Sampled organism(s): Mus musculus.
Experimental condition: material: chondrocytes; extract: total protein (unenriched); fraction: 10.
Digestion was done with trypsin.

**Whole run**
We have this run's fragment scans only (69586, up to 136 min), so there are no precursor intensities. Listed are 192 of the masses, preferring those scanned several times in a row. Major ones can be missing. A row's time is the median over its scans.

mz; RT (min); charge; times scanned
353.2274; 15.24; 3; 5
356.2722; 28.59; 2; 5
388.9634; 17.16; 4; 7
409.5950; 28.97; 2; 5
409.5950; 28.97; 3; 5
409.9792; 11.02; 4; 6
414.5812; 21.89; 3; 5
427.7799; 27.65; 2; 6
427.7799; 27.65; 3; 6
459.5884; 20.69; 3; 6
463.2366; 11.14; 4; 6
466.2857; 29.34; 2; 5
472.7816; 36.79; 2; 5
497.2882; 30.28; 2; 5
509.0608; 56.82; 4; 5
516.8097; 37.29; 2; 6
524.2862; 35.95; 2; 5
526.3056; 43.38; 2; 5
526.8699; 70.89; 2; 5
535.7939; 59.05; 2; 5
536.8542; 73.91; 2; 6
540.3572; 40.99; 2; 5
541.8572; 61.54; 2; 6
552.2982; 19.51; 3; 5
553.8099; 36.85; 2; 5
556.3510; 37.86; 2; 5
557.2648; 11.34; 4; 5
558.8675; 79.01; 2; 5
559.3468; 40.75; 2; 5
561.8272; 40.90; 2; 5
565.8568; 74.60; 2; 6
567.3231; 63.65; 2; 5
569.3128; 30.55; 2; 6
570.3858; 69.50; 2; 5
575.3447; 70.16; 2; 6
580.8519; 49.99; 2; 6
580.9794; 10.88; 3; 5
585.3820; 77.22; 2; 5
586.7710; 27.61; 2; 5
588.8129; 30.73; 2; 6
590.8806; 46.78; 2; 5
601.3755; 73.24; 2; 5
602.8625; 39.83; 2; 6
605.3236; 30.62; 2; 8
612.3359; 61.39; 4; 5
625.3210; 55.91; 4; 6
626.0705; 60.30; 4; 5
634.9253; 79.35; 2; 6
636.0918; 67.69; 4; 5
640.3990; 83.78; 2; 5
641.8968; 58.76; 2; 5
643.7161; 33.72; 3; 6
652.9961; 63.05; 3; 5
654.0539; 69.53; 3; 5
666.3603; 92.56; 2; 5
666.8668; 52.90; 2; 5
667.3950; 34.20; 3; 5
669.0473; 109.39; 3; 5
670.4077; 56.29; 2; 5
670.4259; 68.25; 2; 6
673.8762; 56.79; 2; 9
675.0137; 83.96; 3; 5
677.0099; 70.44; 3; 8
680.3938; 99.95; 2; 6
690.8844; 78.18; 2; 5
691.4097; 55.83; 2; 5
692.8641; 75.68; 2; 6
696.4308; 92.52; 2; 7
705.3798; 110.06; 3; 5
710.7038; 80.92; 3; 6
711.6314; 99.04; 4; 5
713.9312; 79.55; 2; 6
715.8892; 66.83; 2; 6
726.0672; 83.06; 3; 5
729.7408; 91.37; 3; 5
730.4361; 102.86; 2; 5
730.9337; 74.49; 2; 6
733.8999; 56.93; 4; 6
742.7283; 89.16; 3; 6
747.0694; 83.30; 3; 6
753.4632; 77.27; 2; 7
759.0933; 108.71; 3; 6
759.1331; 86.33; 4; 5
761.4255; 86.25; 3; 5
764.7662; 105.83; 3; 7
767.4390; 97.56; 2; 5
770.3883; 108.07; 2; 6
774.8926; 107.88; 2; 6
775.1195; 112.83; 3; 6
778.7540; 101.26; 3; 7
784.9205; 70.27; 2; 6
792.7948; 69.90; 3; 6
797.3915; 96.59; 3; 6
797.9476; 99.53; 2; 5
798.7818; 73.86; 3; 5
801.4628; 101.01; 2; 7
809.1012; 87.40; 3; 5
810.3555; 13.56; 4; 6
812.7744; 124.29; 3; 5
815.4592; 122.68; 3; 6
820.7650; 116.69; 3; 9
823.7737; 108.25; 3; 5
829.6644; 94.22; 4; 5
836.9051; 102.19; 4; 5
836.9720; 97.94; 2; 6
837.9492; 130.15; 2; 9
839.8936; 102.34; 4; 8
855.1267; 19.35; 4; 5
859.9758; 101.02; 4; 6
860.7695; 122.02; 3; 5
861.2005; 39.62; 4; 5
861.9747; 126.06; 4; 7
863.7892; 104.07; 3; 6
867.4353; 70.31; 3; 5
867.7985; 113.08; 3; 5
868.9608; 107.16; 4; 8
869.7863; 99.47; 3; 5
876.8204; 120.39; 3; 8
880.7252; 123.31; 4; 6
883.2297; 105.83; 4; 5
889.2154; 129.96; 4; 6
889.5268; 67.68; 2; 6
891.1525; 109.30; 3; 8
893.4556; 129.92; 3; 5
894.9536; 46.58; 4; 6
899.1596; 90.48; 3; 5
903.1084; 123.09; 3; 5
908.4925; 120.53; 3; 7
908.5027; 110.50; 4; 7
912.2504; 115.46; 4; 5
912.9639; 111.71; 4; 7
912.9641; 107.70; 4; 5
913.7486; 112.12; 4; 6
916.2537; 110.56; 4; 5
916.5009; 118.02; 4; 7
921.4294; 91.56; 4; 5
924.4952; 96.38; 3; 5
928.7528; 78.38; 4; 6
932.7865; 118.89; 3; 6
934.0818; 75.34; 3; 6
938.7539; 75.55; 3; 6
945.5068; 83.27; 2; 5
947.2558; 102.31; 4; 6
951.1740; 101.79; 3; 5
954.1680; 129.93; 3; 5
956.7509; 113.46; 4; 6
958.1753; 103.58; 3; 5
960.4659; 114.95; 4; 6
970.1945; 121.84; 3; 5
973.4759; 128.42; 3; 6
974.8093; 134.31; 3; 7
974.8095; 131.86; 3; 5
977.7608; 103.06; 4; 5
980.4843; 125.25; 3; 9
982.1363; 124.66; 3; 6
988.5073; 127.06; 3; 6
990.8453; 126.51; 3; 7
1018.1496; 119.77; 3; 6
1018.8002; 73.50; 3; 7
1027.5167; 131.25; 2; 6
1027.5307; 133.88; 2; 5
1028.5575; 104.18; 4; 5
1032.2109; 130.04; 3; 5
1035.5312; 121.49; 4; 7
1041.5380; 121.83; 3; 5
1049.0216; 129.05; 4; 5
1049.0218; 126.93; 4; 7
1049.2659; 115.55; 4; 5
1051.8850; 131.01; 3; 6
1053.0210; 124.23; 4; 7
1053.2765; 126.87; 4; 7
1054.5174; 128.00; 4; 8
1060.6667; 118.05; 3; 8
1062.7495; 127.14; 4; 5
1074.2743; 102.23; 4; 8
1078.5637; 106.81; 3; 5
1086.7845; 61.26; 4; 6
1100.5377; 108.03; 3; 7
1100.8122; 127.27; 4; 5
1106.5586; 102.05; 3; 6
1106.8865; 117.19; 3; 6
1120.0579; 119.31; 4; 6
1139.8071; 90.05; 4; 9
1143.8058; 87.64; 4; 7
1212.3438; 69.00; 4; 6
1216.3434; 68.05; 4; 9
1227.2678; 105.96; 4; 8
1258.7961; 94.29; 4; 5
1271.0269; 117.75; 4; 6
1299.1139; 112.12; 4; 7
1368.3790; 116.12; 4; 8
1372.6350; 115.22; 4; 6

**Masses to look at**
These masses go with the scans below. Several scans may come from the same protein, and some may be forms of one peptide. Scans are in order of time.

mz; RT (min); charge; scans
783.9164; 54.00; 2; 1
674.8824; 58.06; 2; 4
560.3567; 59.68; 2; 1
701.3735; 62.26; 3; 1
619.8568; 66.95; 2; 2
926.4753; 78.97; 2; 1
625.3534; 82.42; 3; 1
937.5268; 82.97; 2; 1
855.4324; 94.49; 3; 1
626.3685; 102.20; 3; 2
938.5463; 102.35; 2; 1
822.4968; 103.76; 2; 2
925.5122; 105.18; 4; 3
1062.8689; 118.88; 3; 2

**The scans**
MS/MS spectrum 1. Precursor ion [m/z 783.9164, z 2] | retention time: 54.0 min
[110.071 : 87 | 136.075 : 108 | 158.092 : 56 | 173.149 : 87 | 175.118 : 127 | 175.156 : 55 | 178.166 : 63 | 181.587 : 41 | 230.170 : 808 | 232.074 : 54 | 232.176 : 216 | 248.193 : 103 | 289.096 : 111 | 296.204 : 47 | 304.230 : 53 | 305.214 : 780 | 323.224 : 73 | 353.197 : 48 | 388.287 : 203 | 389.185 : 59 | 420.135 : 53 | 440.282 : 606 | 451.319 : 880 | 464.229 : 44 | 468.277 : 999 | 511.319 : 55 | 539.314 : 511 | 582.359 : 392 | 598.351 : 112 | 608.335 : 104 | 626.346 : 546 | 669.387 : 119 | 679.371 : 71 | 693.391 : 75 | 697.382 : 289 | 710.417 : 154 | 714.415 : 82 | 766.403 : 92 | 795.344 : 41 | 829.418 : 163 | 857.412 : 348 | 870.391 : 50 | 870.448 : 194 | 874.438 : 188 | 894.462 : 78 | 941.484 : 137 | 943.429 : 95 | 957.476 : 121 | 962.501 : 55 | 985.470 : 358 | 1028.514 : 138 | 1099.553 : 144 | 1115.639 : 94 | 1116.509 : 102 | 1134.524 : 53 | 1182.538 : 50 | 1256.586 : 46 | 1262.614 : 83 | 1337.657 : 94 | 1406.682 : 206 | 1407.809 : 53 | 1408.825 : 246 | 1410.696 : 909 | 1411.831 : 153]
Proposed sequence: [+304.2071]-YASAC[+57.0215]QMK[+304.2071], confident
Fragment ions:
[110.071 : 87 ? | 136.075 : 108 imm Y | 158.092 : 56 ? | 173.149 : 87 ? | 175.118 : 127 ? | 175.156 : 55 ? | 178.166 : 63 ? | 181.587 : 41 ? | 230.170 : 808 ? | 232.074 : 54 int AC[+57.0215] | 232.176 : 216 ? | 248.193 : 103 ? | 289.096 : 111 int C[+57.0215]Q | 296.204 : 47 ? | 304.230 : 53 ? | 305.214 : 780 tag ion | 323.224 : 73 ? | 353.197 : 48 ? | 388.287 : 203 ? | 389.185 : 59 ? | 420.135 : 53 int C[+57.0215]QM | 440.282 : 606 a1 | 451.319 : 880 y1 | 464.229 : 44 ? | 468.277 : 999 b1 | 511.319 : 55 a2 | 539.314 : 511 b2 | 582.359 : 392 y2 | 598.351 : 112 a3 | 608.335 : 104 b3-H2O | 626.346 : 546 b3 | 669.387 : 119 a4 | 679.371 : 71 b4-H2O | 693.391 : 75 y3-NH3 | 697.382 : 289 b4 | 710.417 : 154 y3 | 714.415 : 82 ? | 766.403 : 92 ? | 795.344 : 41 ? | 829.418 : 163 a5 | 857.412 : 348 b5 | 870.391 : 50 ? | 870.448 : 194 y4 | 874.438 : 188 ? | 894.462 : 78 ? | 941.484 : 137 y5 | 943.429 : 95 ? | 957.476 : 121 a6 | 962.501 : 55 ? | 985.470 : 358 b6 | 1028.514 : 138 y6 | 1099.553 : 144 y7 | 1115.639 : 94 ? | 1116.509 : 102 b7 | 1134.524 : 53 ? | 1182.538 : 50 ? | 1256.586 : 46 ? | 1262.614 : 83 ? | 1337.657 : 94 ? | 1406.682 : 206 ? | 1407.809 : 53 ? | 1408.825 : 246 ? | 1410.696 : 909 ? | 1411.831 : 153 ?]

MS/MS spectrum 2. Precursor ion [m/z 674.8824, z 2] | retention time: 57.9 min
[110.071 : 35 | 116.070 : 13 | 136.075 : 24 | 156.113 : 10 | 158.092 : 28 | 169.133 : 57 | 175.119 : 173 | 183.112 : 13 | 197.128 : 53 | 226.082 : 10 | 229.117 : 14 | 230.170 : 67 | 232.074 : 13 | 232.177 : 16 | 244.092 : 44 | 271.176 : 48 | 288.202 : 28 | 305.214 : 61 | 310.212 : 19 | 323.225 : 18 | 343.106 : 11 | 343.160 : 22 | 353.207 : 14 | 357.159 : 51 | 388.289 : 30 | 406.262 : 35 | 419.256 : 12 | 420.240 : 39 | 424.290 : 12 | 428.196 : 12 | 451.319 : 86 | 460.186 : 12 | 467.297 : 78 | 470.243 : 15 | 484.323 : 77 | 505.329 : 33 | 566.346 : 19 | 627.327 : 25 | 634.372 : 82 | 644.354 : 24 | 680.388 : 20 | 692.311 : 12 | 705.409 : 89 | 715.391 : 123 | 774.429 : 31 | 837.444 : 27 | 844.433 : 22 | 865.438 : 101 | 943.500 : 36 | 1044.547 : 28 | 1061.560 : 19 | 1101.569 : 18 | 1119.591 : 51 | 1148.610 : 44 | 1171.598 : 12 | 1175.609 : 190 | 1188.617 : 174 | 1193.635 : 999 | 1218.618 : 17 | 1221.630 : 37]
Proposed sequence: [+304.2071]-TVEAC[+57.0215]PVIR, confident
Fragment ions:
[110.071 : 35 ? | 116.070 : 13 ? | 136.075 : 24 ? | 156.113 : 10 ? | 158.092 : 28 y1-NH3 | 169.133 : 57 ? | 175.119 : 173 y1 | 183.112 : 13 ? | 197.128 : 53 ? | 226.082 : 10 ? | 229.117 : 14 ? | 230.170 : 67 ? | 232.074 : 13 ? | 232.177 : 16 ? | 244.092 : 44 ? | 271.176 : 48 y2-NH3 | 288.202 : 28 y2 | 305.214 : 61 tag ion | 310.212 : 19 int PVI | 323.225 : 18 ? | 343.106 : 11 ? | 343.160 : 22 ? | 353.207 : 14 ? | 357.159 : 51 int C[+57.0215]PV | 388.289 : 30 ? | 406.262 : 35 b1 | 419.256 : 12 ? | 420.240 : 39 ? | 424.290 : 12 ? | 428.196 : 12 int AC[+57.0215]PV | 451.319 : 86 ? | 460.186 : 12 int VEAC[+57.0215] | 467.297 : 78 y4-NH3 | 470.243 : 15 int C[+57.0215]PVI | 484.323 : 77 y4 | 505.329 : 33 b2 | 566.346 : 19 ? | 627.327 : 25 y5-NH3 | 634.372 : 82 b3 | 644.354 : 24 y5 | 680.388 : 20 ? | 692.311 : 12 ? | 705.409 : 89 b4 | 715.391 : 123 y6 | 774.429 : 31 ? | 837.444 : 27 a5 | 844.433 : 22 y7 | 865.438 : 101 b5 | 943.500 : 36 y8 | 1044.547 : 28 ? | 1061.560 : 19 b7 | 1101.569 : 18 ? | 1119.591 : 51 ? | 1148.610 : 44 ? | 1171.598 : 12 ? | 1175.609 : 190 ? | 1188.617 : 174 ? | 1193.635 : 999 ? | 1218.618 : 17 ? | 1221.630 : 37 ?]

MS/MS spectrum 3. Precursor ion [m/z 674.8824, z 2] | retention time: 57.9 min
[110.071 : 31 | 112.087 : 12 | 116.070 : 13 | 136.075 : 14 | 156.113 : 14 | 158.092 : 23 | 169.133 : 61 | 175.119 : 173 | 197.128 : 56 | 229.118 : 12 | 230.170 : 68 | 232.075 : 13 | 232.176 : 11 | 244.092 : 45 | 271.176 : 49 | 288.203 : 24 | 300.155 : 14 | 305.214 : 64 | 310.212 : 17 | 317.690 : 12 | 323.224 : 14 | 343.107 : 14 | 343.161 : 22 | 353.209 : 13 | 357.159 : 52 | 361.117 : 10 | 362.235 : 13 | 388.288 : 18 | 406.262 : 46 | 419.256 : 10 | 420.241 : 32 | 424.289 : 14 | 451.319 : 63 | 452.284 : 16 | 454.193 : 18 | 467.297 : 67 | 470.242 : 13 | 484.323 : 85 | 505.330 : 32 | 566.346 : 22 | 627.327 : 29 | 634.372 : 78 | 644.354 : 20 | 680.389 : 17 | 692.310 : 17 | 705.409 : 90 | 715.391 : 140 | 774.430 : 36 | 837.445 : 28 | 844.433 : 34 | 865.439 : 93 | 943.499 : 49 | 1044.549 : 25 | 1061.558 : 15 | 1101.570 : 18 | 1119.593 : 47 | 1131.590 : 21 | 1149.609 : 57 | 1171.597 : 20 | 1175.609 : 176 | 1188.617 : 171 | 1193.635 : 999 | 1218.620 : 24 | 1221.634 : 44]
Same precursor as scan 2 and at about the same time. The peaks in common include that scan's b7, y1, y2, y4, y5, y6, y7 and y8.
Proposed sequence: [+304.2071]-TVEAC[+57.0215]PVIR, confident
Fragment ions:
[110.071 : 31 ? | 112.087 : 12 imm R-NH3 | 116.070 : 13 ? | 136.075 : 14 ? | 156.113 : 14 ? | 158.092 : 23 y1-NH3 | 169.133 : 61 ? | 175.119 : 173 y1 | 197.128 : 56 ? | 229.118 : 12 ? | 230.170 : 68 ? | 232.075 : 13 ? | 232.176 : 11 ? | 244.092 : 45 ? | 271.176 : 49 y2-NH3 | 288.203 : 24 y2 | 300.155 : 14 int VEA | 305.214 : 64 tag ion | 310.212 : 17 int PVI | 317.690 : 12 ? | 323.224 : 14 ? | 343.107 : 14 int EAC[+57.0215]-H2O | 343.161 : 22 ? | 353.209 : 13 ? | 357.159 : 52 int C[+57.0215]PV | 361.117 : 10 int EAC[+57.0215] | 362.235 : 13 ? | 388.288 : 18 ? | 406.262 : 46 b1 | 419.256 : 10 ? | 420.241 : 32 ? | 424.289 : 14 ? | 451.319 : 63 ? | 452.284 : 16 ? | 454.193 : 18 ? | 467.297 : 67 y4-NH3 | 470.242 : 13 int C[+57.0215]PVI | 484.323 : 85 y4 | 505.330 : 32 b2 | 566.346 : 22 ? | 627.327 : 29 y5-NH3 | 634.372 : 78 b3 | 644.354 : 20 y5 | 680.389 : 17 ? | 692.310 : 17 ? | 705.409 : 90 b4 | 715.391 : 140 y6 | 774.430 : 36 ? | 837.445 : 28 a5 | 844.433 : 34 y7 | 865.439 : 93 b5 | 943.499 : 49 y8 | 1044.549 : 25 ? | 1061.558 : 15 b7 | 1101.570 : 18 ? | 1119.593 : 47 ? | 1131.590 : 21 ? | 1149.609 : 57 ? | 1171.597 : 20 ? | 1175.609 : 176 ? | 1188.617 : 171 ? | 1193.635 : 999 ? | 1218.620 : 24 ? | 1221.634 : 44 ?]

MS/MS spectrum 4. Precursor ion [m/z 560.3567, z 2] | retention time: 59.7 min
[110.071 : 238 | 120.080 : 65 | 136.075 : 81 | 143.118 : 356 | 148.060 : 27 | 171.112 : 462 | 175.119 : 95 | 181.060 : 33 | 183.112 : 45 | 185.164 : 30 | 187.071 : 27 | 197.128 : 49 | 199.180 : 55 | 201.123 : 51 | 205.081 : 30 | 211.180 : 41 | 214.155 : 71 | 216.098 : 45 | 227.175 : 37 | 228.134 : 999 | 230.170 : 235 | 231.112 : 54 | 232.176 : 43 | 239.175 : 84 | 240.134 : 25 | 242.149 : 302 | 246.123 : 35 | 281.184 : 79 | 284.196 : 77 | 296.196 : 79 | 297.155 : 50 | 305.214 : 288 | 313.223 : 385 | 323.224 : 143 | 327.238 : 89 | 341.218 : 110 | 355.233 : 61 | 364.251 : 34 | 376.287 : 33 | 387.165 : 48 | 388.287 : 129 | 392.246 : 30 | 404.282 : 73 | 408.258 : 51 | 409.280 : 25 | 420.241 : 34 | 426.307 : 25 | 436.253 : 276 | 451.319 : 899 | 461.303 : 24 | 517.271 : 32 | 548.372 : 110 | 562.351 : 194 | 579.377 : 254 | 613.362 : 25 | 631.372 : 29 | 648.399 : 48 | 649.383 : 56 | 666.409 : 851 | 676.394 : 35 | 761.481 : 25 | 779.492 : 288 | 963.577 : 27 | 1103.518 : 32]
Proposed sequence: VAGLLSQK[+304.2071], confident
Fragment ions:
[110.071 : 238 ? | 120.080 : 65 ? | 136.075 : 81 ? | 143.118 : 356 a2 | 148.060 : 27 ? | 171.112 : 462 b2 | 175.119 : 95 ? | 181.060 : 33 ? | 183.112 : 45 int LS-H2O | 185.164 : 30 ? | 187.071 : 27 ? | 197.128 : 49 ? | 199.180 : 55 int LL-CO | 201.123 : 51 int LS | 205.081 : 30 ? | 211.180 : 41 ? | 214.155 : 71 ? | 216.098 : 45 int SQ | 227.175 : 37 int LL | 228.134 : 999 b3 | 230.170 : 235 ? | 231.112 : 54 ? | 232.176 : 43 ? | 239.175 : 84 ? | 240.134 : 25 ? | 242.149 : 302 int AGL | 246.123 : 35 ? | 281.184 : 79 ? | 284.196 : 77 int GLL | 296.196 : 79 ? | 297.155 : 50 ? | 305.214 : 288 tag ion | 313.223 : 385 a4 | 323.224 : 143 ? | 327.238 : 89 ? | 341.218 : 110 b4 | 355.233 : 61 int AGLL | 364.251 : 34 ? | 376.287 : 33 ? | 387.165 : 48 ? | 388.287 : 129 ? | 392.246 : 30 ? | 404.282 : 73 ? | 408.258 : 51 ? | 409.280 : 25 ? | 420.241 : 34 ? | 426.307 : 25 ? | 436.253 : 276 ? | 451.319 : 899 y1 | 461.303 : 24 ? | 517.271 : 32 ? | 548.372 : 110 ? | 562.351 : 194 y2-NH3 | 579.377 : 254 y2 | 613.362 : 25 ? | 631.372 : 29 ? | 648.399 : 48 y3-H2O | 649.383 : 56 y3-NH3 | 666.409 : 851 y3 | 676.394 : 35 ? | 761.481 : 25 y4-H2O | 779.492 : 288 y4 | 963.577 : 27 ? | 1103.518 : 32 ?]

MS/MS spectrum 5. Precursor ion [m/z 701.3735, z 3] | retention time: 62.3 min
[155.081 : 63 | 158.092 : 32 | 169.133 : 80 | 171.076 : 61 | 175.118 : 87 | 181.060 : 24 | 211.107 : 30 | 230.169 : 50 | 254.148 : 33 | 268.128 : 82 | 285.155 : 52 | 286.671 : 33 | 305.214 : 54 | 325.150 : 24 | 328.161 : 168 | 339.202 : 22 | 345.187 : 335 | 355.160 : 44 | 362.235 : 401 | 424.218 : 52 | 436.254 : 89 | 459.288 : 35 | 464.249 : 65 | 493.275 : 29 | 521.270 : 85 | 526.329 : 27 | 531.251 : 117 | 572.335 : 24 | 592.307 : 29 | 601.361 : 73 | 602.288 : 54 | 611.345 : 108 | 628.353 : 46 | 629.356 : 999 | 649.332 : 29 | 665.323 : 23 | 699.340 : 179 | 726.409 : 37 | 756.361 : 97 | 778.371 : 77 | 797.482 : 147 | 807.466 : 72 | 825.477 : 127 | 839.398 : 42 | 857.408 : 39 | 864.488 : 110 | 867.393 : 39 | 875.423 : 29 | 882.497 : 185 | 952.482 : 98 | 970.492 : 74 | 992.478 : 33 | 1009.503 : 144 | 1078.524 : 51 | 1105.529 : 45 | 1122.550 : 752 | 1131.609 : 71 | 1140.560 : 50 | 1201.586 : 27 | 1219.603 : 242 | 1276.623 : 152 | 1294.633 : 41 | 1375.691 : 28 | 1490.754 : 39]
Proposed sequence: [+304.2071]-GPLDC[+57.0215]SERASIC[+57.0215]K[+304.2071] at M+1, doubtful
Fragment ions:
[155.081 : 63 ? | 158.092 : 32 ? | 169.133 : 80 ? | 171.076 : 61 ? | 175.118 : 87 ? | 181.060 : 24 ? | 211.107 : 30 ? | 230.169 : 50 ? | 254.148 : 33 ? | 268.128 : 82 ? | 285.155 : 52 ? | 286.671 : 33 ? | 305.214 : 54 tag ion | 325.150 : 24 ? | 328.161 : 168 ? | 339.202 : 22 ? | 345.187 : 335 ? | 355.160 : 44 ? | 362.235 : 401 b1 | 424.218 : 52 ? | 436.254 : 89 ? | 459.288 : 35 b2 | 464.249 : 65 ? | 493.275 : 29 ? | 521.270 : 85 ? | 526.329 : 27 ? | 531.251 : 117 ? | 572.335 : 24 ? | 592.307 : 29 ? | 601.361 : 73 ? | 602.288 : 54 ? | 611.345 : 108 y2 | 628.353 : 46 ? | 629.356 : 999 ? | 649.332 : 29 ? | 665.323 : 23 ? | 699.340 : 179 y9-NH3²⁺ | 726.409 : 37 ? | 756.361 : 97 y10-H2O²⁺ | 778.371 : 77 ? | 797.482 : 147 ? | 807.466 : 72 ? | 825.477 : 127 ? | 839.398 : 42 ? | 857.408 : 39 ? | 864.488 : 110 y5-H2O | 867.393 : 39 ? | 875.423 : 29 ? | 882.497 : 185 y5 | 952.482 : 98 ? | 970.492 : 74 ? | 992.478 : 33 ? | 1009.503 : 144 ? | 1078.524 : 51 ? | 1105.529 : 45 ? | 1122.550 : 752 ? | 1131.609 : 71 ? | 1140.560 : 50 ? | 1201.586 : 27 b8-H2O | 1219.603 : 242 b8 | 1276.623 : 152 ? | 1294.633 : 41 ? | 1375.691 : 28 ? | 1490.754 : 39 b11]

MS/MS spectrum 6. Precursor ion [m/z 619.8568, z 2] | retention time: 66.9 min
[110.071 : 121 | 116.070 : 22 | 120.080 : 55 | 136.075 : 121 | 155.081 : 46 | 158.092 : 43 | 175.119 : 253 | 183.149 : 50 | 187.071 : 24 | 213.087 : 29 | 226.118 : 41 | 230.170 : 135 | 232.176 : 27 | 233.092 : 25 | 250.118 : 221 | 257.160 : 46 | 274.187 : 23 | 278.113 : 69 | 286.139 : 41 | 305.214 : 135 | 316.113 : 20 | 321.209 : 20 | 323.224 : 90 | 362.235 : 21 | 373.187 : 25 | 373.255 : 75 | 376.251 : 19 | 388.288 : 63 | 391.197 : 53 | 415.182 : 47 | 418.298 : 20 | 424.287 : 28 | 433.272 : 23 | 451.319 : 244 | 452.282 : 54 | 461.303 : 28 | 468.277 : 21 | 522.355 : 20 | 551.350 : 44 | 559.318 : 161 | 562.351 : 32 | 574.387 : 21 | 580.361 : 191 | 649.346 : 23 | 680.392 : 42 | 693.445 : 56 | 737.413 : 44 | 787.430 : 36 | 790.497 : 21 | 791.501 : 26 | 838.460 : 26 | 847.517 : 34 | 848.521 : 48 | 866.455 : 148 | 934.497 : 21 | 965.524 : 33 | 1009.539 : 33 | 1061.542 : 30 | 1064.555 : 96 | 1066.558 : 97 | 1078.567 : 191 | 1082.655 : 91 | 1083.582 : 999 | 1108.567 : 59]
Proposed sequence: [+304.2071]-FVEGEVVR, confident
Fragment ions:
[110.071 : 121 ? | 116.070 : 22 ? | 120.080 : 55 imm F | 136.075 : 121 ? | 155.081 : 46 ? | 158.092 : 43 y1-NH3 | 175.119 : 253 y1 | 183.149 : 50 ? | 187.071 : 24 ? | 213.087 : 29 ? | 226.118 : 41 ? | 230.170 : 135 ? | 232.176 : 27 ? | 233.092 : 25 ? | 250.118 : 221 ? | 257.160 : 46 y2-NH3 | 274.187 : 23 y2 | 278.113 : 69 ? | 286.139 : 41 int VEG | 305.214 : 135 tag ion | 316.113 : 20 int EGE | 321.209 : 20 ? | 323.224 : 90 ? | 362.235 : 21 ? | 373.187 : 25 ? | 373.255 : 75 y3 | 376.251 : 19 ? | 388.288 : 63 ? | 391.197 : 53 ? | 415.182 : 47 int VEGE | 418.298 : 20 ? | 424.287 : 28 a1 | 433.272 : 23 ? | 451.319 : 244 ? | 452.282 : 54 b1 | 461.303 : 28 ? | 468.277 : 21 ? | 522.355 : 20 ? | 551.350 : 44 b2 | 559.318 : 161 y5 | 562.351 : 32 ? | 574.387 : 21 ? | 580.361 : 191 ? | 649.346 : 23 ? | 680.392 : 42 b3 | 693.445 : 56 ? | 737.413 : 44 b4 | 787.430 : 36 y7 | 790.497 : 21 ? | 791.501 : 26 ? | 838.460 : 26 a5 | 847.517 : 34 ? | 848.521 : 48 ? | 866.455 : 148 b5 | 934.497 : 21 ? | 965.524 : 33 b6 | 1009.539 : 33 ? | 1061.542 : 30 ? | 1064.555 : 96 ? | 1066.558 : 97 ? | 1078.567 : 191 ? | 1082.655 : 91 ? | 1083.582 : 999 ? | 1108.567 : 59 ?]

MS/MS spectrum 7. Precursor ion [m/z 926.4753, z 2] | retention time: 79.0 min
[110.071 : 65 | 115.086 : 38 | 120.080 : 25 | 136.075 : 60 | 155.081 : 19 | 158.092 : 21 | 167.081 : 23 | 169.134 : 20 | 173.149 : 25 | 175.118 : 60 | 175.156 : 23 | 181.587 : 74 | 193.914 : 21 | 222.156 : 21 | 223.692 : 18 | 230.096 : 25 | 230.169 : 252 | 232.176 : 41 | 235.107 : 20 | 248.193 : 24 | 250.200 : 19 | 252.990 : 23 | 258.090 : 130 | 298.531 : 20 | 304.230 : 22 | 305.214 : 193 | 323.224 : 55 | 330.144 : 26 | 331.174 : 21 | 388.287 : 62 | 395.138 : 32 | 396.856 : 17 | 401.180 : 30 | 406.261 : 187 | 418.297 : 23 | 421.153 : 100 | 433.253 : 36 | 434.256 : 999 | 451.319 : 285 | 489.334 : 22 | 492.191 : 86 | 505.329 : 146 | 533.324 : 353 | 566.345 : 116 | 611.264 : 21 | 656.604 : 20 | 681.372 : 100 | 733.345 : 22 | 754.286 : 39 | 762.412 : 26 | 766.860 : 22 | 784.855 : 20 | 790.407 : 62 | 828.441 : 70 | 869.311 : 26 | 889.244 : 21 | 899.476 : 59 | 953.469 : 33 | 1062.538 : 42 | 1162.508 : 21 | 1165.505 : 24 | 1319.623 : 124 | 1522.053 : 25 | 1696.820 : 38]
Proposed sequence: [+304.2071]-EVPC[+57.0215]YAFDDK[+304.2071], confident
Fragment ions:
[110.071 : 65 ? | 115.086 : 38 ? | 120.080 : 25 imm F | 136.075 : 60 imm Y | 155.081 : 19 ? | 158.092 : 21 ? | 167.081 : 23 ? | 169.134 : 20 ? | 173.149 : 25 ? | 175.118 : 60 ? | 175.156 : 23 ? | 181.587 : 74 ? | 193.914 : 21 ? | 222.156 : 21 ? | 223.692 : 18 ? | 230.096 : 25 int PC[+57.0215]-CO | 230.169 : 252 ? | 232.176 : 41 ? | 235.107 : 20 int YA | 248.193 : 24 ? | 250.200 : 19 ? | 252.990 : 23 ? | 258.090 : 130 int PC[+57.0215] | 298.531 : 20 ? | 304.230 : 22 ? | 305.214 : 193 tag ion | 323.224 : 55 ? | 330.144 : 26 ? | 331.174 : 21 ? | 388.287 : 62 ? | 395.138 : 32 int C[+57.0215]YA | 396.856 : 17 ? | 401.180 : 30 ? | 406.261 : 187 a1 | 418.297 : 23 ? | 421.153 : 100 int PC[+57.0215]Y | 433.253 : 36 ? | 434.256 : 999 b1 | 451.319 : 285 y1 | 489.334 : 22 ? | 492.191 : 86 int PC[+57.0215]YA | 505.329 : 146 a2 | 533.324 : 353 b2 | 566.345 : 116 y2 | 611.264 : 21 ? | 656.604 : 20 ? | 681.372 : 100 y3 | 733.345 : 22 ? | 754.286 : 39 int PC[+57.0215]YAFD | 762.412 : 26 a4 | 766.860 : 22 ? | 784.855 : 20 ? | 790.407 : 62 b4 | 828.441 : 70 y4 | 869.311 : 26 ? | 889.244 : 21 ? | 899.476 : 59 y5 | 953.469 : 33 b5 | 1062.538 : 42 y6 | 1162.508 : 21 ? | 1165.505 : 24 ? | 1319.623 : 124 y8 | 1522.053 : 25 ? | 1696.820 : 38 ?]

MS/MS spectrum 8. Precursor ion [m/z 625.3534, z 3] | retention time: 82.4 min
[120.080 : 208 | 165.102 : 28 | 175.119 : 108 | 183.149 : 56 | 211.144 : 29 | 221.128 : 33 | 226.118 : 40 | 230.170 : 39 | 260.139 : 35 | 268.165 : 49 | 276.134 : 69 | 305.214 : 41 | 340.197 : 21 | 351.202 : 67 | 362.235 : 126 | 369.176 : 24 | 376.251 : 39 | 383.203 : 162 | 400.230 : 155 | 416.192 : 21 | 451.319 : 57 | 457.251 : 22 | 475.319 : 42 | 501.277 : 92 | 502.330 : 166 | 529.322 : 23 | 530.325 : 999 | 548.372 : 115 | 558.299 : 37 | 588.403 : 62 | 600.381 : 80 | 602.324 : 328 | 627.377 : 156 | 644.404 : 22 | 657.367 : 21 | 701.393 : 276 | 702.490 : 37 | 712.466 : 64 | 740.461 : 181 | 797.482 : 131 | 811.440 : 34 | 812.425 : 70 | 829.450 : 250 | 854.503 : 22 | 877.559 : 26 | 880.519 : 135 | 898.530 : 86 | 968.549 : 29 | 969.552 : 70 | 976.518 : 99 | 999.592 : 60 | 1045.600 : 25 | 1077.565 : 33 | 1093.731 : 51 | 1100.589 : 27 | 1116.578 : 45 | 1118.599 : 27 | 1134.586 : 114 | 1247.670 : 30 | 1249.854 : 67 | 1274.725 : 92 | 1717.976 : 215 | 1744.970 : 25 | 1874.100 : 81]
Proposed sequence: [+304.2071]-GPAPLGTFQVTTPQR, confident
Fragment ions:
[120.080 : 208 imm F | 165.102 : 28 ? | 175.119 : 108 y1 | 183.149 : 56 int PL-CO | 211.144 : 29 int PL | 221.128 : 33 ? | 226.118 : 40 int PQ | 230.170 : 39 ? | 260.139 : 35 ? | 268.165 : 49 int PLG | 276.134 : 69 int FQ | 305.214 : 41 tag ion | 340.197 : 21 ? | 351.202 : 67 y6²⁺ | 362.235 : 126 b1 | 369.176 : 24 ? | 376.251 : 39 ? | 383.203 : 162 y3-NH3 | 400.230 : 155 y3 | 416.192 : 21 ? | 451.319 : 57 ? | 457.251 : 22 ? | 475.319 : 42 ? | 501.277 : 92 y4 | 502.330 : 166 a3 | 529.322 : 23 ? | 530.325 : 999 b3 | 548.372 : 115 ? | 558.299 : 37 ? | 588.403 : 62 ? | 600.381 : 80 ? | 602.324 : 328 y5 | 627.377 : 156 b4 | 644.404 : 22 ? | 657.367 : 21 ? | 701.393 : 276 y6 | 702.490 : 37 ? | 712.466 : 64 a5 | 740.461 : 181 b5 | 797.482 : 131 b6 | 811.440 : 34 y7-H2O | 812.425 : 70 y7-NH3 | 829.450 : 250 y7 | 854.503 : 22 ? | 877.559 : 26 ? | 880.519 : 135 b7-H2O | 898.530 : 86 b7 | 968.549 : 29 ? | 969.552 : 70 ? | 976.518 : 99 y8 | 999.592 : 60 ? | 1045.600 : 25 b8 | 1077.565 : 33 y9 | 1093.731 : 51 ? | 1100.589 : 27 ? | 1116.578 : 45 y10-H2O | 1118.599 : 27 ? | 1134.586 : 114 y10 | 1247.670 : 30 y11 | 1249.854 : 67 ? | 1274.725 : 92 ? | 1717.976 : 215 ? | 1744.970 : 25 ? | 1874.100 : 81 ?]

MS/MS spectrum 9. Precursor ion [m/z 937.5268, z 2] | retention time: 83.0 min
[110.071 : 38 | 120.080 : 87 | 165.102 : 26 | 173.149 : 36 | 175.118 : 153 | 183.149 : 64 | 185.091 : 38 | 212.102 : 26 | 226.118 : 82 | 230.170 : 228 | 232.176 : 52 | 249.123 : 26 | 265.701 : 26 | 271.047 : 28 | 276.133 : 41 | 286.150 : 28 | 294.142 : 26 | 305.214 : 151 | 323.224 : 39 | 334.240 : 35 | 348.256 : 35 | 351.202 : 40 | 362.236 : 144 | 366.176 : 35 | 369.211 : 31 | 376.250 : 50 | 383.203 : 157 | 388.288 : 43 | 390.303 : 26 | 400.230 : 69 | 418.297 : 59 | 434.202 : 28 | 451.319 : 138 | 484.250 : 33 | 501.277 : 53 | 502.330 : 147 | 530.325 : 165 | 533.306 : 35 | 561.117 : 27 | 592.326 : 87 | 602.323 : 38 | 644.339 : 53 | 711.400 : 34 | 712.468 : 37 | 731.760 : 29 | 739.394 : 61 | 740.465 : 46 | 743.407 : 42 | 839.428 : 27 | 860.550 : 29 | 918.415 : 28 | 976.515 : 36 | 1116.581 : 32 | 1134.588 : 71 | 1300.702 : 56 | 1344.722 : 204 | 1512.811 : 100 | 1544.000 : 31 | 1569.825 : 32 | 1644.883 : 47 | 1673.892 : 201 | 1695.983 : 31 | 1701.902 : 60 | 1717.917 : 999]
Same neutral mass as scan 8, in a different charge state. The peaks in common include scan 8's b3, b5, y1, y3, y4, y5, y8 and y10.
Proposed sequence: [+304.2071]-GPAPLGTFQVTTPQR, confident
Fragment ions:
[110.071 : 38 ? | 120.080 : 87 imm F | 165.102 : 26 ? | 173.149 : 36 ? | 175.118 : 153 y1 | 183.149 : 64 ? | 185.091 : 38 ? | 212.102 : 26 ? | 226.118 : 82 ? | 230.170 : 228 ? | 232.176 : 52 ? | 249.123 : 26 ? | 265.701 : 26 ? | 271.047 : 28 ? | 276.133 : 41 ? | 286.150 : 28 y2-NH3 | 294.142 : 26 ? | 305.214 : 151 tag ion | 323.224 : 39 ? | 334.240 : 35 a1 | 348.256 : 35 ? | 351.202 : 40 ? | 362.236 : 144 b1 | 366.176 : 35 ? | 369.211 : 31 int PLGT | 376.250 : 50 ? | 383.203 : 157 y3-NH3 | 388.288 : 43 ? | 390.303 : 26 ? | 400.230 : 69 y3 | 418.297 : 59 ? | 434.202 : 28 int GTFQ | 451.319 : 138 ? | 484.250 : 33 y4-NH3 | 501.277 : 53 y4 | 502.330 : 147 a3 | 530.325 : 165 b3 | 533.306 : 35 ? | 561.117 : 27 ? | 592.326 : 87 ? | 602.323 : 38 y5 | 644.339 : 53 int PLGTFQ | 711.400 : 34 ? | 712.468 : 37 a5 | 731.760 : 29 ? | 739.394 : 61 ? | 740.465 : 46 b5 | 743.407 : 42 ? | 839.428 : 27 ? | 860.550 : 29 ? | 918.415 : 28 ? | 976.515 : 36 y8 | 1116.581 : 32 y10-H2O | 1134.588 : 71 y10 | 1300.702 : 56 ? | 1344.722 : 204 y12 | 1512.811 : 100 y14 | 1544.000 : 31 ? | 1569.825 : 32 ? | 1644.883 : 47 ? | 1673.892 : 201 ? | 1695.983 : 31 ? | 1701.902 : 60 ? | 1717.917 : 999 ?]

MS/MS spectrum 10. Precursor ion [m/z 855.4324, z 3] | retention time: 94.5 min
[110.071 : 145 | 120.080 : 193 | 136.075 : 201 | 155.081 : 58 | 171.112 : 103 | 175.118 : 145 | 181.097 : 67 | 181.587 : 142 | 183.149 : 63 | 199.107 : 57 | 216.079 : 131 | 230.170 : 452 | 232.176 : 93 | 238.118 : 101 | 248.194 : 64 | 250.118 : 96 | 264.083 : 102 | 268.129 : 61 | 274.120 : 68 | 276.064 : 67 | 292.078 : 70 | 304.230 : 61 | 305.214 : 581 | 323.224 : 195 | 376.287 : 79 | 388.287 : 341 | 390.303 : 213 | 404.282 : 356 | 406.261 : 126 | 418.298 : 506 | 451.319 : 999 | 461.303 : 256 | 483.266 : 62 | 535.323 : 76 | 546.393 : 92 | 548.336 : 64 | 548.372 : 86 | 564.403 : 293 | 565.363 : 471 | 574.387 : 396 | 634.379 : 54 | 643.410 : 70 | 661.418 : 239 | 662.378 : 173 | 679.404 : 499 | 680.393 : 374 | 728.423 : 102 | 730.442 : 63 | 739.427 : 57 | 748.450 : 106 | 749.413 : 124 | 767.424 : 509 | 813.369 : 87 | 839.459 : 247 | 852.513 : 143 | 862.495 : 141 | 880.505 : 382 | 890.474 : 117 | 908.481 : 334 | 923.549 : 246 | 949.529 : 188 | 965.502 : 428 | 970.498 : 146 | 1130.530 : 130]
Proposed sequence: [+304.2071]-VGISSC[+57.0215]GPTSAIC[+57.0215]MC[+57.0215]DLK[+304.2071], confident
Fragment ions:
[110.071 : 145 ? | 120.080 : 193 ? | 136.075 : 201 ? | 155.081 : 58 ? | 171.112 : 103 ? | 175.118 : 145 ? | 181.097 : 67 ? | 181.587 : 142 ? | 183.149 : 63 ? | 199.107 : 57 ? | 216.079 : 131 ? | 230.170 : 452 ? | 232.176 : 93 ? | 238.118 : 101 ? | 248.194 : 64 ? | 250.118 : 96 ? | 264.083 : 102 ? | 268.129 : 61 ? | 274.120 : 68 ? | 276.064 : 67 ? | 292.078 : 70 ? | 304.230 : 61 ? | 305.214 : 581 tag ion | 323.224 : 195 ? | 376.287 : 79 a1 | 388.287 : 341 ? | 390.303 : 213 ? | 404.282 : 356 b1 | 406.261 : 126 ? | 418.298 : 506 ? | 451.319 : 999 y1 | 461.303 : 256 b2 | 483.266 : 62 ? | 535.323 : 76 ? | 546.393 : 92 a3 | 548.336 : 64 ? | 548.372 : 86 ? | 564.403 : 293 y2 | 565.363 : 471 ? | 574.387 : 396 b3 | 634.379 : 54 ? | 643.410 : 70 b4-H2O | 661.418 : 239 b4 | 662.378 : 173 ? | 679.404 : 499 ? | 680.393 : 374 ? | 728.423 : 102 ? | 730.442 : 63 b5-H2O | 739.427 : 57 ? | 748.450 : 106 b5 | 749.413 : 124 ? | 767.424 : 509 ? | 813.369 : 87 ? | 839.459 : 247 y4 | 852.513 : 143 ? | 862.495 : 141 ? | 880.505 : 382 ? | 890.474 : 117 b6-H2O | 908.481 : 334 b6 | 923.549 : 246 ? | 949.529 : 188 ? | 965.502 : 428 b7 | 970.498 : 146 y5 | 1130.530 : 130 y6]

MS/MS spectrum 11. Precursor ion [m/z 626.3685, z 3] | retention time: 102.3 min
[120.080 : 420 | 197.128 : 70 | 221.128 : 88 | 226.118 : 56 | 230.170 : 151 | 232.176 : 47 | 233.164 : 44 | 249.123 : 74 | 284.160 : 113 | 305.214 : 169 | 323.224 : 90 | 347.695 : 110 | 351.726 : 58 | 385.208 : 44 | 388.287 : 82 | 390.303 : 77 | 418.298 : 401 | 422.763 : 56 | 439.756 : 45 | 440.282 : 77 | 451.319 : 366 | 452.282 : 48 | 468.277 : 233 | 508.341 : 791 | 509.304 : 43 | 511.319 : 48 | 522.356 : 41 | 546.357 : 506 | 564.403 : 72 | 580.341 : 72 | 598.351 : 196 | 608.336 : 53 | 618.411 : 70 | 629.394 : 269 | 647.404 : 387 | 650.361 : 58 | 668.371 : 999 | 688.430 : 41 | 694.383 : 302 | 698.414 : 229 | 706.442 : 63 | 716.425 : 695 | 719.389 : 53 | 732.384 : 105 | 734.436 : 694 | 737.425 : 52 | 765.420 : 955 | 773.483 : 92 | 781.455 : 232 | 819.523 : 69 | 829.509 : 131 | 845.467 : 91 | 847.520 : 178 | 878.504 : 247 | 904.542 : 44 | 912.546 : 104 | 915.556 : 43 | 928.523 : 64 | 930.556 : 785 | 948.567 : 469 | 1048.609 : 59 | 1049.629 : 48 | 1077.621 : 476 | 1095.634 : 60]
Proposed sequence: [+304.2071]-IQTSITFLC[+57.0215]GK[+304.2071] at M+1, confident
Fragment ions:
[120.080 : 420 imm F | 197.128 : 70 ? | 221.128 : 88 int TF-CO | 226.118 : 56 ? | 230.170 : 151 ? | 232.176 : 47 ? | 233.164 : 44 ? | 249.123 : 74 int TF | 284.160 : 113 ? | 305.214 : 169 tag ion | 323.224 : 90 ? | 347.695 : 110 ? | 351.726 : 58 ? | 385.208 : 44 ? | 388.287 : 82 ? | 390.303 : 77 a1 | 418.298 : 401 b1 | 422.763 : 56 ? | 439.756 : 45 ? | 440.282 : 77 ? | 451.319 : 366 y1 | 452.282 : 48 ? | 468.277 : 233 ? | 508.341 : 791 y2 | 509.304 : 43 ? | 511.319 : 48 ? | 522.356 : 41 ? | 546.357 : 506 b2 | 564.403 : 72 ? | 580.341 : 72 ? | 598.351 : 196 ? | 608.336 : 53 ? | 618.411 : 70 ? | 629.394 : 269 b3-H2O | 647.404 : 387 b3 | 650.361 : 58 y3-H2O | 668.371 : 999 y3 | 688.430 : 41 ? | 694.383 : 302 ? | 698.414 : 229 ? | 706.442 : 63 a4 | 716.425 : 695 b4-H2O | 719.389 : 53 ? | 732.384 : 105 ? | 734.436 : 694 b4 | 737.425 : 52 ? | 765.420 : 955 ? | 773.483 : 92 ? | 781.455 : 232 y4 | 819.523 : 69 a5 | 829.509 : 131 b5-H2O | 845.467 : 91 ? | 847.520 : 178 b5 | 878.504 : 247 ? | 904.542 : 44 ? | 912.546 : 104 ? | 915.556 : 43 ? | 928.523 : 64 y5 | 930.556 : 785 b6-H2O | 948.567 : 469 b6 | 1048.609 : 59 ? | 1049.629 : 48 ? | 1077.621 : 476 b7-H2O | 1095.634 : 60 b7]

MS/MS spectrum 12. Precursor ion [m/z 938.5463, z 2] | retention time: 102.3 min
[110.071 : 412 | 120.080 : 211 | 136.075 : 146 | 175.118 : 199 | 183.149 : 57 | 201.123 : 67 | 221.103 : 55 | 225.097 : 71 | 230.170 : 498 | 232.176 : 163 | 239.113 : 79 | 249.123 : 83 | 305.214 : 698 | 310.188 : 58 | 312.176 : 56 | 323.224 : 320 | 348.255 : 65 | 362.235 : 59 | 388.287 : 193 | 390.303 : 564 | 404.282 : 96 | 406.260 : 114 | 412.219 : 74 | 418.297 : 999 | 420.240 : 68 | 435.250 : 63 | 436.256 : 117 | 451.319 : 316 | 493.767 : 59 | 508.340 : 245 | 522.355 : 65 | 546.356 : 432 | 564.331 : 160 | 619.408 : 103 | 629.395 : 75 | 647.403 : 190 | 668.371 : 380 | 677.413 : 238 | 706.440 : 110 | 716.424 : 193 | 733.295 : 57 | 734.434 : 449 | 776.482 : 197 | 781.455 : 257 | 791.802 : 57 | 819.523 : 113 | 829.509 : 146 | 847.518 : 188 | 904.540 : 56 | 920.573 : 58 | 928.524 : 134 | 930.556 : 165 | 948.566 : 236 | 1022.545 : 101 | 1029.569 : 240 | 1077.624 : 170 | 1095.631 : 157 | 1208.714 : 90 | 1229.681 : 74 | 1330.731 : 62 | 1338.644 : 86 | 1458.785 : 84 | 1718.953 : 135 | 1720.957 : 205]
Proposed sequence: [+304.2071]-IQTSITFLC[+57.0215]GK[+304.2071], confident
Fragment ions:
[110.071 : 412 ? | 120.080 : 211 imm F | 136.075 : 146 ? | 175.118 : 199 ? | 183.149 : 57 ? | 201.123 : 67 int SI | 221.103 : 55 ? | 225.097 : 71 ? | 230.170 : 498 ? | 232.176 : 163 ? | 239.113 : 79 ? | 249.123 : 83 int TF | 305.214 : 698 tag ion | 310.188 : 58 ? | 312.176 : 56 ? | 323.224 : 320 ? | 348.255 : 65 ? | 362.235 : 59 ? | 388.287 : 193 ? | 390.303 : 564 a1 | 404.282 : 96 ? | 406.260 : 114 ? | 412.219 : 74 ? | 418.297 : 999 b1 | 420.240 : 68 ? | 435.250 : 63 ? | 436.256 : 117 ? | 451.319 : 316 y1 | 493.767 : 59 ? | 508.340 : 245 y2 | 522.355 : 65 ? | 546.356 : 432 b2 | 564.331 : 160 ? | 619.408 : 103 a3 | 629.395 : 75 b3-H2O | 647.403 : 190 b3 | 668.371 : 380 y3 | 677.413 : 238 ? | 706.440 : 110 a4 | 716.424 : 193 b4-H2O | 733.295 : 57 ? | 734.434 : 449 b4 | 776.482 : 197 ? | 781.455 : 257 y4 | 791.802 : 57 ? | 819.523 : 113 a5 | 829.509 : 146 b5-H2O | 847.518 : 188 b5 | 904.540 : 56 ? | 920.573 : 58 a6 | 928.524 : 134 y5 | 930.556 : 165 b6-H2O | 948.566 : 236 b6 | 1022.545 : 101 ? | 1029.569 : 240 y6 | 1077.624 : 170 b7-H2O | 1095.631 : 157 b7 | 1208.714 : 90 b8 | 1229.681 : 74 y8 | 1330.731 : 62 y9 | 1338.644 : 86 ? | 1458.785 : 84 y10 | 1718.953 : 135 ? | 1720.957 : 205 ?]

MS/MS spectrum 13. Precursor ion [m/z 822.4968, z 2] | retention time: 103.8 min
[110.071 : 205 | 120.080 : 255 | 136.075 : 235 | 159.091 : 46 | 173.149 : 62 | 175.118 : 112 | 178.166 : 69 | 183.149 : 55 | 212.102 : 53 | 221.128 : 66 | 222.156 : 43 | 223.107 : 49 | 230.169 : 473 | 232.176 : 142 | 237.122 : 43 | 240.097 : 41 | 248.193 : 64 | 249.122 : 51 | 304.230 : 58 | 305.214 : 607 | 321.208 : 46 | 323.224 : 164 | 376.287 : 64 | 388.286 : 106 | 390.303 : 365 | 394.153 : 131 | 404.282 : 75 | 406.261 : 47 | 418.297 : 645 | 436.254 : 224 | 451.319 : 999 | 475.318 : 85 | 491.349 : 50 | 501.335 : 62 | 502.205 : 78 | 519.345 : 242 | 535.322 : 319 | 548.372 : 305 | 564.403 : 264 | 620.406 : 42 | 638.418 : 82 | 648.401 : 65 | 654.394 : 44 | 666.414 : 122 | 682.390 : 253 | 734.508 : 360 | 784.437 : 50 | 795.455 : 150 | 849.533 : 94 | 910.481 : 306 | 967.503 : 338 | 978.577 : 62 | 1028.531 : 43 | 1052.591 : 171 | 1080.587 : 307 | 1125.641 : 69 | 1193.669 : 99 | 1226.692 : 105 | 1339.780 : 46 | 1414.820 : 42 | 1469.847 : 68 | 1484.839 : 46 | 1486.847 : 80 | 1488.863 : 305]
Proposed sequence: [+304.2071]-LTFEN[+0.9840]GLLK[+304.2071], confident
Fragment ions:
[110.071 : 205 ? | 120.080 : 255 imm F | 136.075 : 235 ? | 159.091 : 46 ? | 173.149 : 62 ? | 175.118 : 112 ? | 178.166 : 69 ? | 183.149 : 55 ? | 212.102 : 53 ? | 221.128 : 66 int TF-CO | 222.156 : 43 ? | 223.107 : 49 ? | 230.169 : 473 ? | 232.176 : 142 ? | 237.122 : 43 ? | 240.097 : 41 ? | 248.193 : 64 ? | 249.122 : 51 int TF | 304.230 : 58 ? | 305.214 : 607 tag ion | 321.208 : 46 ? | 323.224 : 164 ? | 376.287 : 64 ? | 388.286 : 106 ? | 390.303 : 365 a1 | 394.153 : 131 ? | 404.282 : 75 ? | 406.261 : 47 ? | 418.297 : 645 b1 | 436.254 : 224 ? | 451.319 : 999 y1 | 475.318 : 85 ? | 491.349 : 50 a2 | 501.335 : 62 b2-H2O | 502.205 : 78 ? | 519.345 : 242 b2 | 535.322 : 319 ? | 548.372 : 305 ? | 564.403 : 264 y2 | 620.406 : 42 ? | 638.418 : 82 a3 | 648.401 : 65 b3-H2O | 654.394 : 44 ? | 666.414 : 122 b3 | 682.390 : 253 ? | 734.508 : 360 y4 | 784.437 : 50 ? | 795.455 : 150 b4 | 849.533 : 94 y5 | 910.481 : 306 b5 | 967.503 : 338 b6 | 978.577 : 62 y6 | 1028.531 : 43 ? | 1052.591 : 171 a7 | 1080.587 : 307 b7 | 1125.641 : 69 y7 | 1193.669 : 99 b8 | 1226.692 : 105 y8 | 1339.780 : 46 ? | 1414.820 : 42 ? | 1469.847 : 68 ? | 1484.839 : 46 ? | 1486.847 : 80 ? | 1488.863 : 305 ?]

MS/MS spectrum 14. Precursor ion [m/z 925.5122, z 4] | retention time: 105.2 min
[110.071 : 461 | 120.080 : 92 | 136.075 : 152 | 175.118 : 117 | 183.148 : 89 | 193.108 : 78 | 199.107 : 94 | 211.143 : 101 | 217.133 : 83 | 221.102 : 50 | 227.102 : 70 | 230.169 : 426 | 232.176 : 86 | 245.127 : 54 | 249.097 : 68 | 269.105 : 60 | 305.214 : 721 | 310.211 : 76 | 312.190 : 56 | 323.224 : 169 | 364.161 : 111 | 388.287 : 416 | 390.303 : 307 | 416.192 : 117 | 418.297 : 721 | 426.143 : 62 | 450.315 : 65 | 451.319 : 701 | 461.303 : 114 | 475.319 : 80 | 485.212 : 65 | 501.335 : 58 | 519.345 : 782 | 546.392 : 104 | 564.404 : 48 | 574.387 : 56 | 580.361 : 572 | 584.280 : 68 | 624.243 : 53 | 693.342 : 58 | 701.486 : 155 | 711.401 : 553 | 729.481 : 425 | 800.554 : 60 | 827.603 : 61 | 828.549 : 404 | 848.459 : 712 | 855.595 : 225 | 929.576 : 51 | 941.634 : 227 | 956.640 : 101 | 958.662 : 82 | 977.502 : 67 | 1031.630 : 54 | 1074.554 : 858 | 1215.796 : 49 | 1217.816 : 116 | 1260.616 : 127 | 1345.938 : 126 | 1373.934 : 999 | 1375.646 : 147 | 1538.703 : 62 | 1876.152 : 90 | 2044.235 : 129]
Proposed sequence: [+304.2071]-LTPLVLK[+304.2071]PFGNSVSVYN[+0.9840]GEPEHMEK[+304.2071], confident
Fragment ions:
[110.071 : 461 imm H | 120.080 : 92 imm F | 136.075 : 152 imm Y | 175.118 : 117 ? | 183.148 : 89 int PL-CO | 193.108 : 78 ? | 199.107 : 94 int TP | 211.143 : 101 int PL | 217.133 : 83 int PF-CO | 221.102 : 50 ? | 227.102 : 70 int EP | 230.169 : 426 ? | 232.176 : 86 ? | 245.127 : 54 int PF | 249.097 : 68 ? | 269.105 : 60 int HM | 305.214 : 721 tag ion | 310.211 : 76 int PLV | 312.190 : 56 int TPL | 323.224 : 169 ? | 364.161 : 111 int PEH | 388.287 : 416 ? | 390.303 : 307 a1 | 416.192 : 117 int PFGN | 418.297 : 721 b1 | 426.143 : 62 ? | 450.315 : 65 ? | 451.319 : 701 y1 | 461.303 : 114 ? | 475.319 : 80 ? | 485.212 : 65 ? | 501.335 : 58 b2-H2O | 519.345 : 782 b2 | 546.392 : 104 int LK[+304.2071] | 564.404 : 48 ? | 574.387 : 56 ? | 580.361 : 572 y2 | 584.280 : 68 ? | 624.243 : 53 int PEHME | 693.342 : 58 ? | 701.486 : 155 a4 | 711.401 : 553 y3 | 729.481 : 425 b4 | 800.554 : 60 a5 | 827.603 : 61 ? | 828.549 : 404 b5 | 848.459 : 712 y4 | 855.595 : 225 int PLVLK[+304.2071] | 929.576 : 51 b12-H2O²⁺ | 941.634 : 227 b6 | 956.640 : 101 ? | 958.662 : 82 ? | 977.502 : 67 y5 | 1031.630 : 54 b14²⁺ | 1074.554 : 858 y6 | 1215.796 : 49 ? | 1217.816 : 116 ? | 1260.616 : 127 y8 | 1345.938 : 126 a7 | 1373.934 : 999 b7 | 1375.646 : 147 y9 | 1538.703 : 62 y10 | 1876.152 : 90 b12 | 2044.235 : 129 b14-H2O]

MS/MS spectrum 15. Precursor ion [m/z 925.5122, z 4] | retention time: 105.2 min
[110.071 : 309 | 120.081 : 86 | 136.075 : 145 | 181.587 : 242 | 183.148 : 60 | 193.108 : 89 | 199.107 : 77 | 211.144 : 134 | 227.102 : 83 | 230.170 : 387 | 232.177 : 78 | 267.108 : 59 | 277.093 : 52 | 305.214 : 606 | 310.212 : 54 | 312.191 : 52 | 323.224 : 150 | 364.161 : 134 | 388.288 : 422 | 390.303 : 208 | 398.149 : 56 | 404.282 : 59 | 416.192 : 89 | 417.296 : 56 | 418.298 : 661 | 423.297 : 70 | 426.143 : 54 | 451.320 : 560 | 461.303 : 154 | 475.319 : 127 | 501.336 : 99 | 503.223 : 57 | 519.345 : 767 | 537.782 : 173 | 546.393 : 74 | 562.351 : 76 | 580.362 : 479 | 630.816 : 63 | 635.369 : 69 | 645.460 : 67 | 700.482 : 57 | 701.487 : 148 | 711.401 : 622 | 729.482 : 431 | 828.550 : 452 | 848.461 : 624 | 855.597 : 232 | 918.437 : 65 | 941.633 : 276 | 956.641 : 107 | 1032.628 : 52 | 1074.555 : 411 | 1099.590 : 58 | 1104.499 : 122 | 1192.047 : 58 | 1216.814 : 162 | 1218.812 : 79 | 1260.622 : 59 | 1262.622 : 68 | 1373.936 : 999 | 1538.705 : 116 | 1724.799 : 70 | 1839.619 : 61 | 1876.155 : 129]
Same precursor as scan 14 and at about the same time. The peaks in common include that scan's b12, y1, y2, y3, y4, y6, y8 and y10.
Proposed sequence: [+304.2071]-LTPLVLK[+304.2071]PFGNSVSVYN[+0.9840]GEPEHMEK[+304.2071], fairly confident
Fragment ions:
[110.071 : 309 imm H | 120.081 : 86 imm F | 136.075 : 145 imm Y | 181.587 : 242 ? | 183.148 : 60 int PL-CO | 193.108 : 89 ? | 199.107 : 77 int TP | 211.144 : 134 int PL | 227.102 : 83 int EP | 230.170 : 387 ? | 232.177 : 78 ? | 267.108 : 59 int EH | 277.093 : 52 ? | 305.214 : 606 tag ion | 310.212 : 54 int PLV | 312.191 : 52 int TPL | 323.224 : 150 ? | 364.161 : 134 int PEH | 388.288 : 422 ? | 390.303 : 208 a1 | 398.149 : 56 int EHM | 404.282 : 59 ? | 416.192 : 89 int PFGN | 417.296 : 56 ? | 418.298 : 661 b1 | 423.297 : 70 int PLVL | 426.143 : 54 ? | 451.320 : 560 y1 | 461.303 : 154 ? | 475.319 : 127 ? | 501.336 : 99 b2-H2O | 503.223 : 57 int PFGNS | 519.345 : 767 b2 | 537.782 : 173 y6²⁺ | 546.393 : 74 int LK[+304.2071] | 562.351 : 76 y2-H2O | 580.362 : 479 y2 | 630.816 : 63 y8²⁺ | 635.369 : 69 ? | 645.460 : 67 int VLK[+304.2071] | 700.482 : 57 ? | 701.487 : 148 a4 | 711.401 : 622 y3 | 729.482 : 431 b4 | 828.550 : 452 b5 | 848.461 : 624 y4 | 855.597 : 232 int PLVLK[+304.2071] | 918.437 : 65 ? | 941.633 : 276 b6 | 956.641 : 107 ? | 1032.628 : 52 ? | 1074.555 : 411 y6 | 1099.590 : 58 ? | 1104.499 : 122 ? | 1192.047 : 58 ? | 1216.814 : 162 ? | 1218.812 : 79 ? | 1260.622 : 59 y8 | 1262.622 : 68 ? | 1373.936 : 999 b7 | 1538.705 : 116 y10 | 1724.799 : 70 y12 | 1839.619 : 61 ? | 1876.155 : 129 b12]

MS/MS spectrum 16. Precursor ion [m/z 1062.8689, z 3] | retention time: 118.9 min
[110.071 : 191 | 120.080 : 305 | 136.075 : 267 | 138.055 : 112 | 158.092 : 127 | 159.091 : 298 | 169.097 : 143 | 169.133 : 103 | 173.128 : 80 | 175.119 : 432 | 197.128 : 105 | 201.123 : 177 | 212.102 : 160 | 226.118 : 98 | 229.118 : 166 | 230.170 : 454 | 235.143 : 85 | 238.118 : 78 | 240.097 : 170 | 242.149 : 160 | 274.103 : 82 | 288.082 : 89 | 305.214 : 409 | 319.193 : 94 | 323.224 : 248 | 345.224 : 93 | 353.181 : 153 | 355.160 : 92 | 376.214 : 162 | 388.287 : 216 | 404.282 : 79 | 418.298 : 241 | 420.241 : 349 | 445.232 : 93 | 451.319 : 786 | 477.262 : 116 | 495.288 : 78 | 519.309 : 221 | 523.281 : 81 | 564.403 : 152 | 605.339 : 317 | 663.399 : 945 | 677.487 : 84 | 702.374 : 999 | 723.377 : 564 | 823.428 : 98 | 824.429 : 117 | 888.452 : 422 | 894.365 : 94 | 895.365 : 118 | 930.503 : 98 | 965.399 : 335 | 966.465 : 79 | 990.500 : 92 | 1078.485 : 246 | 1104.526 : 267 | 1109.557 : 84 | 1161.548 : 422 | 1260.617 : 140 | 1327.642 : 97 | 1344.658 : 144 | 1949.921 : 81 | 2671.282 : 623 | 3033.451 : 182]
Proposed sequence: [+304.2071]-DGPQWTDGVTVLQYVDGDLC[+57.0215]PDK[+304.2071], fairly confident
Fragment ions:
[110.071 : 191 ? | 120.080 : 305 ? | 136.075 : 267 imm Y | 138.055 : 112 ? | 158.092 : 127 ? | 159.091 : 298 imm W | 169.097 : 143 ? | 169.133 : 103 ? | 173.128 : 80 ? | 175.119 : 432 ? | 197.128 : 105 ? | 201.123 : 177 ? | 212.102 : 160 ? | 226.118 : 98 ? | 229.118 : 166 ? | 230.170 : 454 ? | 235.143 : 85 ? | 238.118 : 78 ? | 240.097 : 170 ? | 242.149 : 160 ? | 274.103 : 82 int TDG | 288.082 : 89 int DGD | 305.214 : 409 tag ion | 319.193 : 94 ? | 323.224 : 248 ? | 345.224 : 93 ? | 353.181 : 153 ? | 355.160 : 92 ? | 376.214 : 162 ? | 388.287 : 216 ? | 404.282 : 79 ? | 418.298 : 241 ? | 420.241 : 349 b1 | 445.232 : 93 ? | 451.319 : 786 y1 | 477.262 : 116 b2 | 495.288 : 78 ? | 519.309 : 221 ? | 523.281 : 81 ? | 564.403 : 152 ? | 605.339 : 317 ? | 663.399 : 945 y3 | 677.487 : 84 ? | 702.374 : 999 b4 | 723.377 : 564 ? | 823.428 : 98 y4 | 824.429 : 117 ? | 888.452 : 422 b5 | 894.365 : 94 ? | 895.365 : 118 ? | 930.503 : 98 ? | 965.399 : 335 ? | 966.465 : 79 ? | 990.500 : 92 ? | 1078.485 : 246 ? | 1104.526 : 267 b7 | 1109.557 : 84 ? | 1161.548 : 422 b8 | 1260.617 : 140 b9 | 1327.642 : 97 ? | 1344.658 : 144 ? | 1949.921 : 81 ? | 2671.282 : 623 ? | 3033.451 : 182 ?]

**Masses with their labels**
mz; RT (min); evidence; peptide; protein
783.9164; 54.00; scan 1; [+304.2071]-YASAC[+57.0215]QMK[+304.2071]; Igf2r
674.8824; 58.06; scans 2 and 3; [+304.2071]-TVEAC[+57.0215]PVIR; Igf2r
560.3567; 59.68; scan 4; VAGLLSQK[+304.2071]; Igf2r
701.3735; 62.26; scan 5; [+304.2071]-GPLDC[+57.0215]SERASIC[+57.0215]K[+304.2071] at M+1 (only a guess); Igf2r, if the peptide is right
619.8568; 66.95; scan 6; [+304.2071]-FVEGEVVR; Lbr
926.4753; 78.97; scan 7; [+304.2071]-EVPC[+57.0215]YAFDDK[+304.2071]; Igf2r
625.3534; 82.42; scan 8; [+304.2071]-GPAPLGTFQVTTPQR; Lbr
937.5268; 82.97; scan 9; [+304.2071]-GPAPLGTFQVTTPQR; Lbr
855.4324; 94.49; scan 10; [+304.2071]-VGISSC[+57.0215]GPTSAIC[+57.0215]MC[+57.0215]DLK[+304.2071]; Igf2r
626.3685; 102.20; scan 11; [+304.2071]-IQTSITFLC[+57.0215]GK[+304.2071] at M+1; Igf2r
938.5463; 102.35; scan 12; [+304.2071]-IQTSITFLC[+57.0215]GK[+304.2071]; Igf2r
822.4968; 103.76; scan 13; [+304.2071]-LTFEN[+0.9840]GLLK[+304.2071]; Igf2r
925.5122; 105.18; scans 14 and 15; [+304.2071]-LTPLVLK[+304.2071]PFGNSVSVYN[+0.9840]GEPEHMEK[+304.2071]; Lbr
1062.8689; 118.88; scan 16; [+304.2071]-DGPQWTDGVTVLQYVDGDLC[+57.0215]PDK[+304.2071]; Igf2r

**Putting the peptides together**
- Scans 1, 2, 3, 4, 7, 10, 11, 12, 13 and 16: 8 peptides of Cation-independent mannose-6-phosphate receptor (Igf2r, Q07113). These scans cover residues 67-84, 121-131, 166-175, 819-826, 1206-1214, 1287-1303 and 1435-1457 of its 2483 residues. Scan 5 may belong here too.
- Scans 6, 8, 9, 14 and 15: 3 peptides of Delta(14)-sterol reductase LBR (Lbr, Q3U9G9). These scans cover residues 6-13, 127-151 and 201-215 of its 626 residues.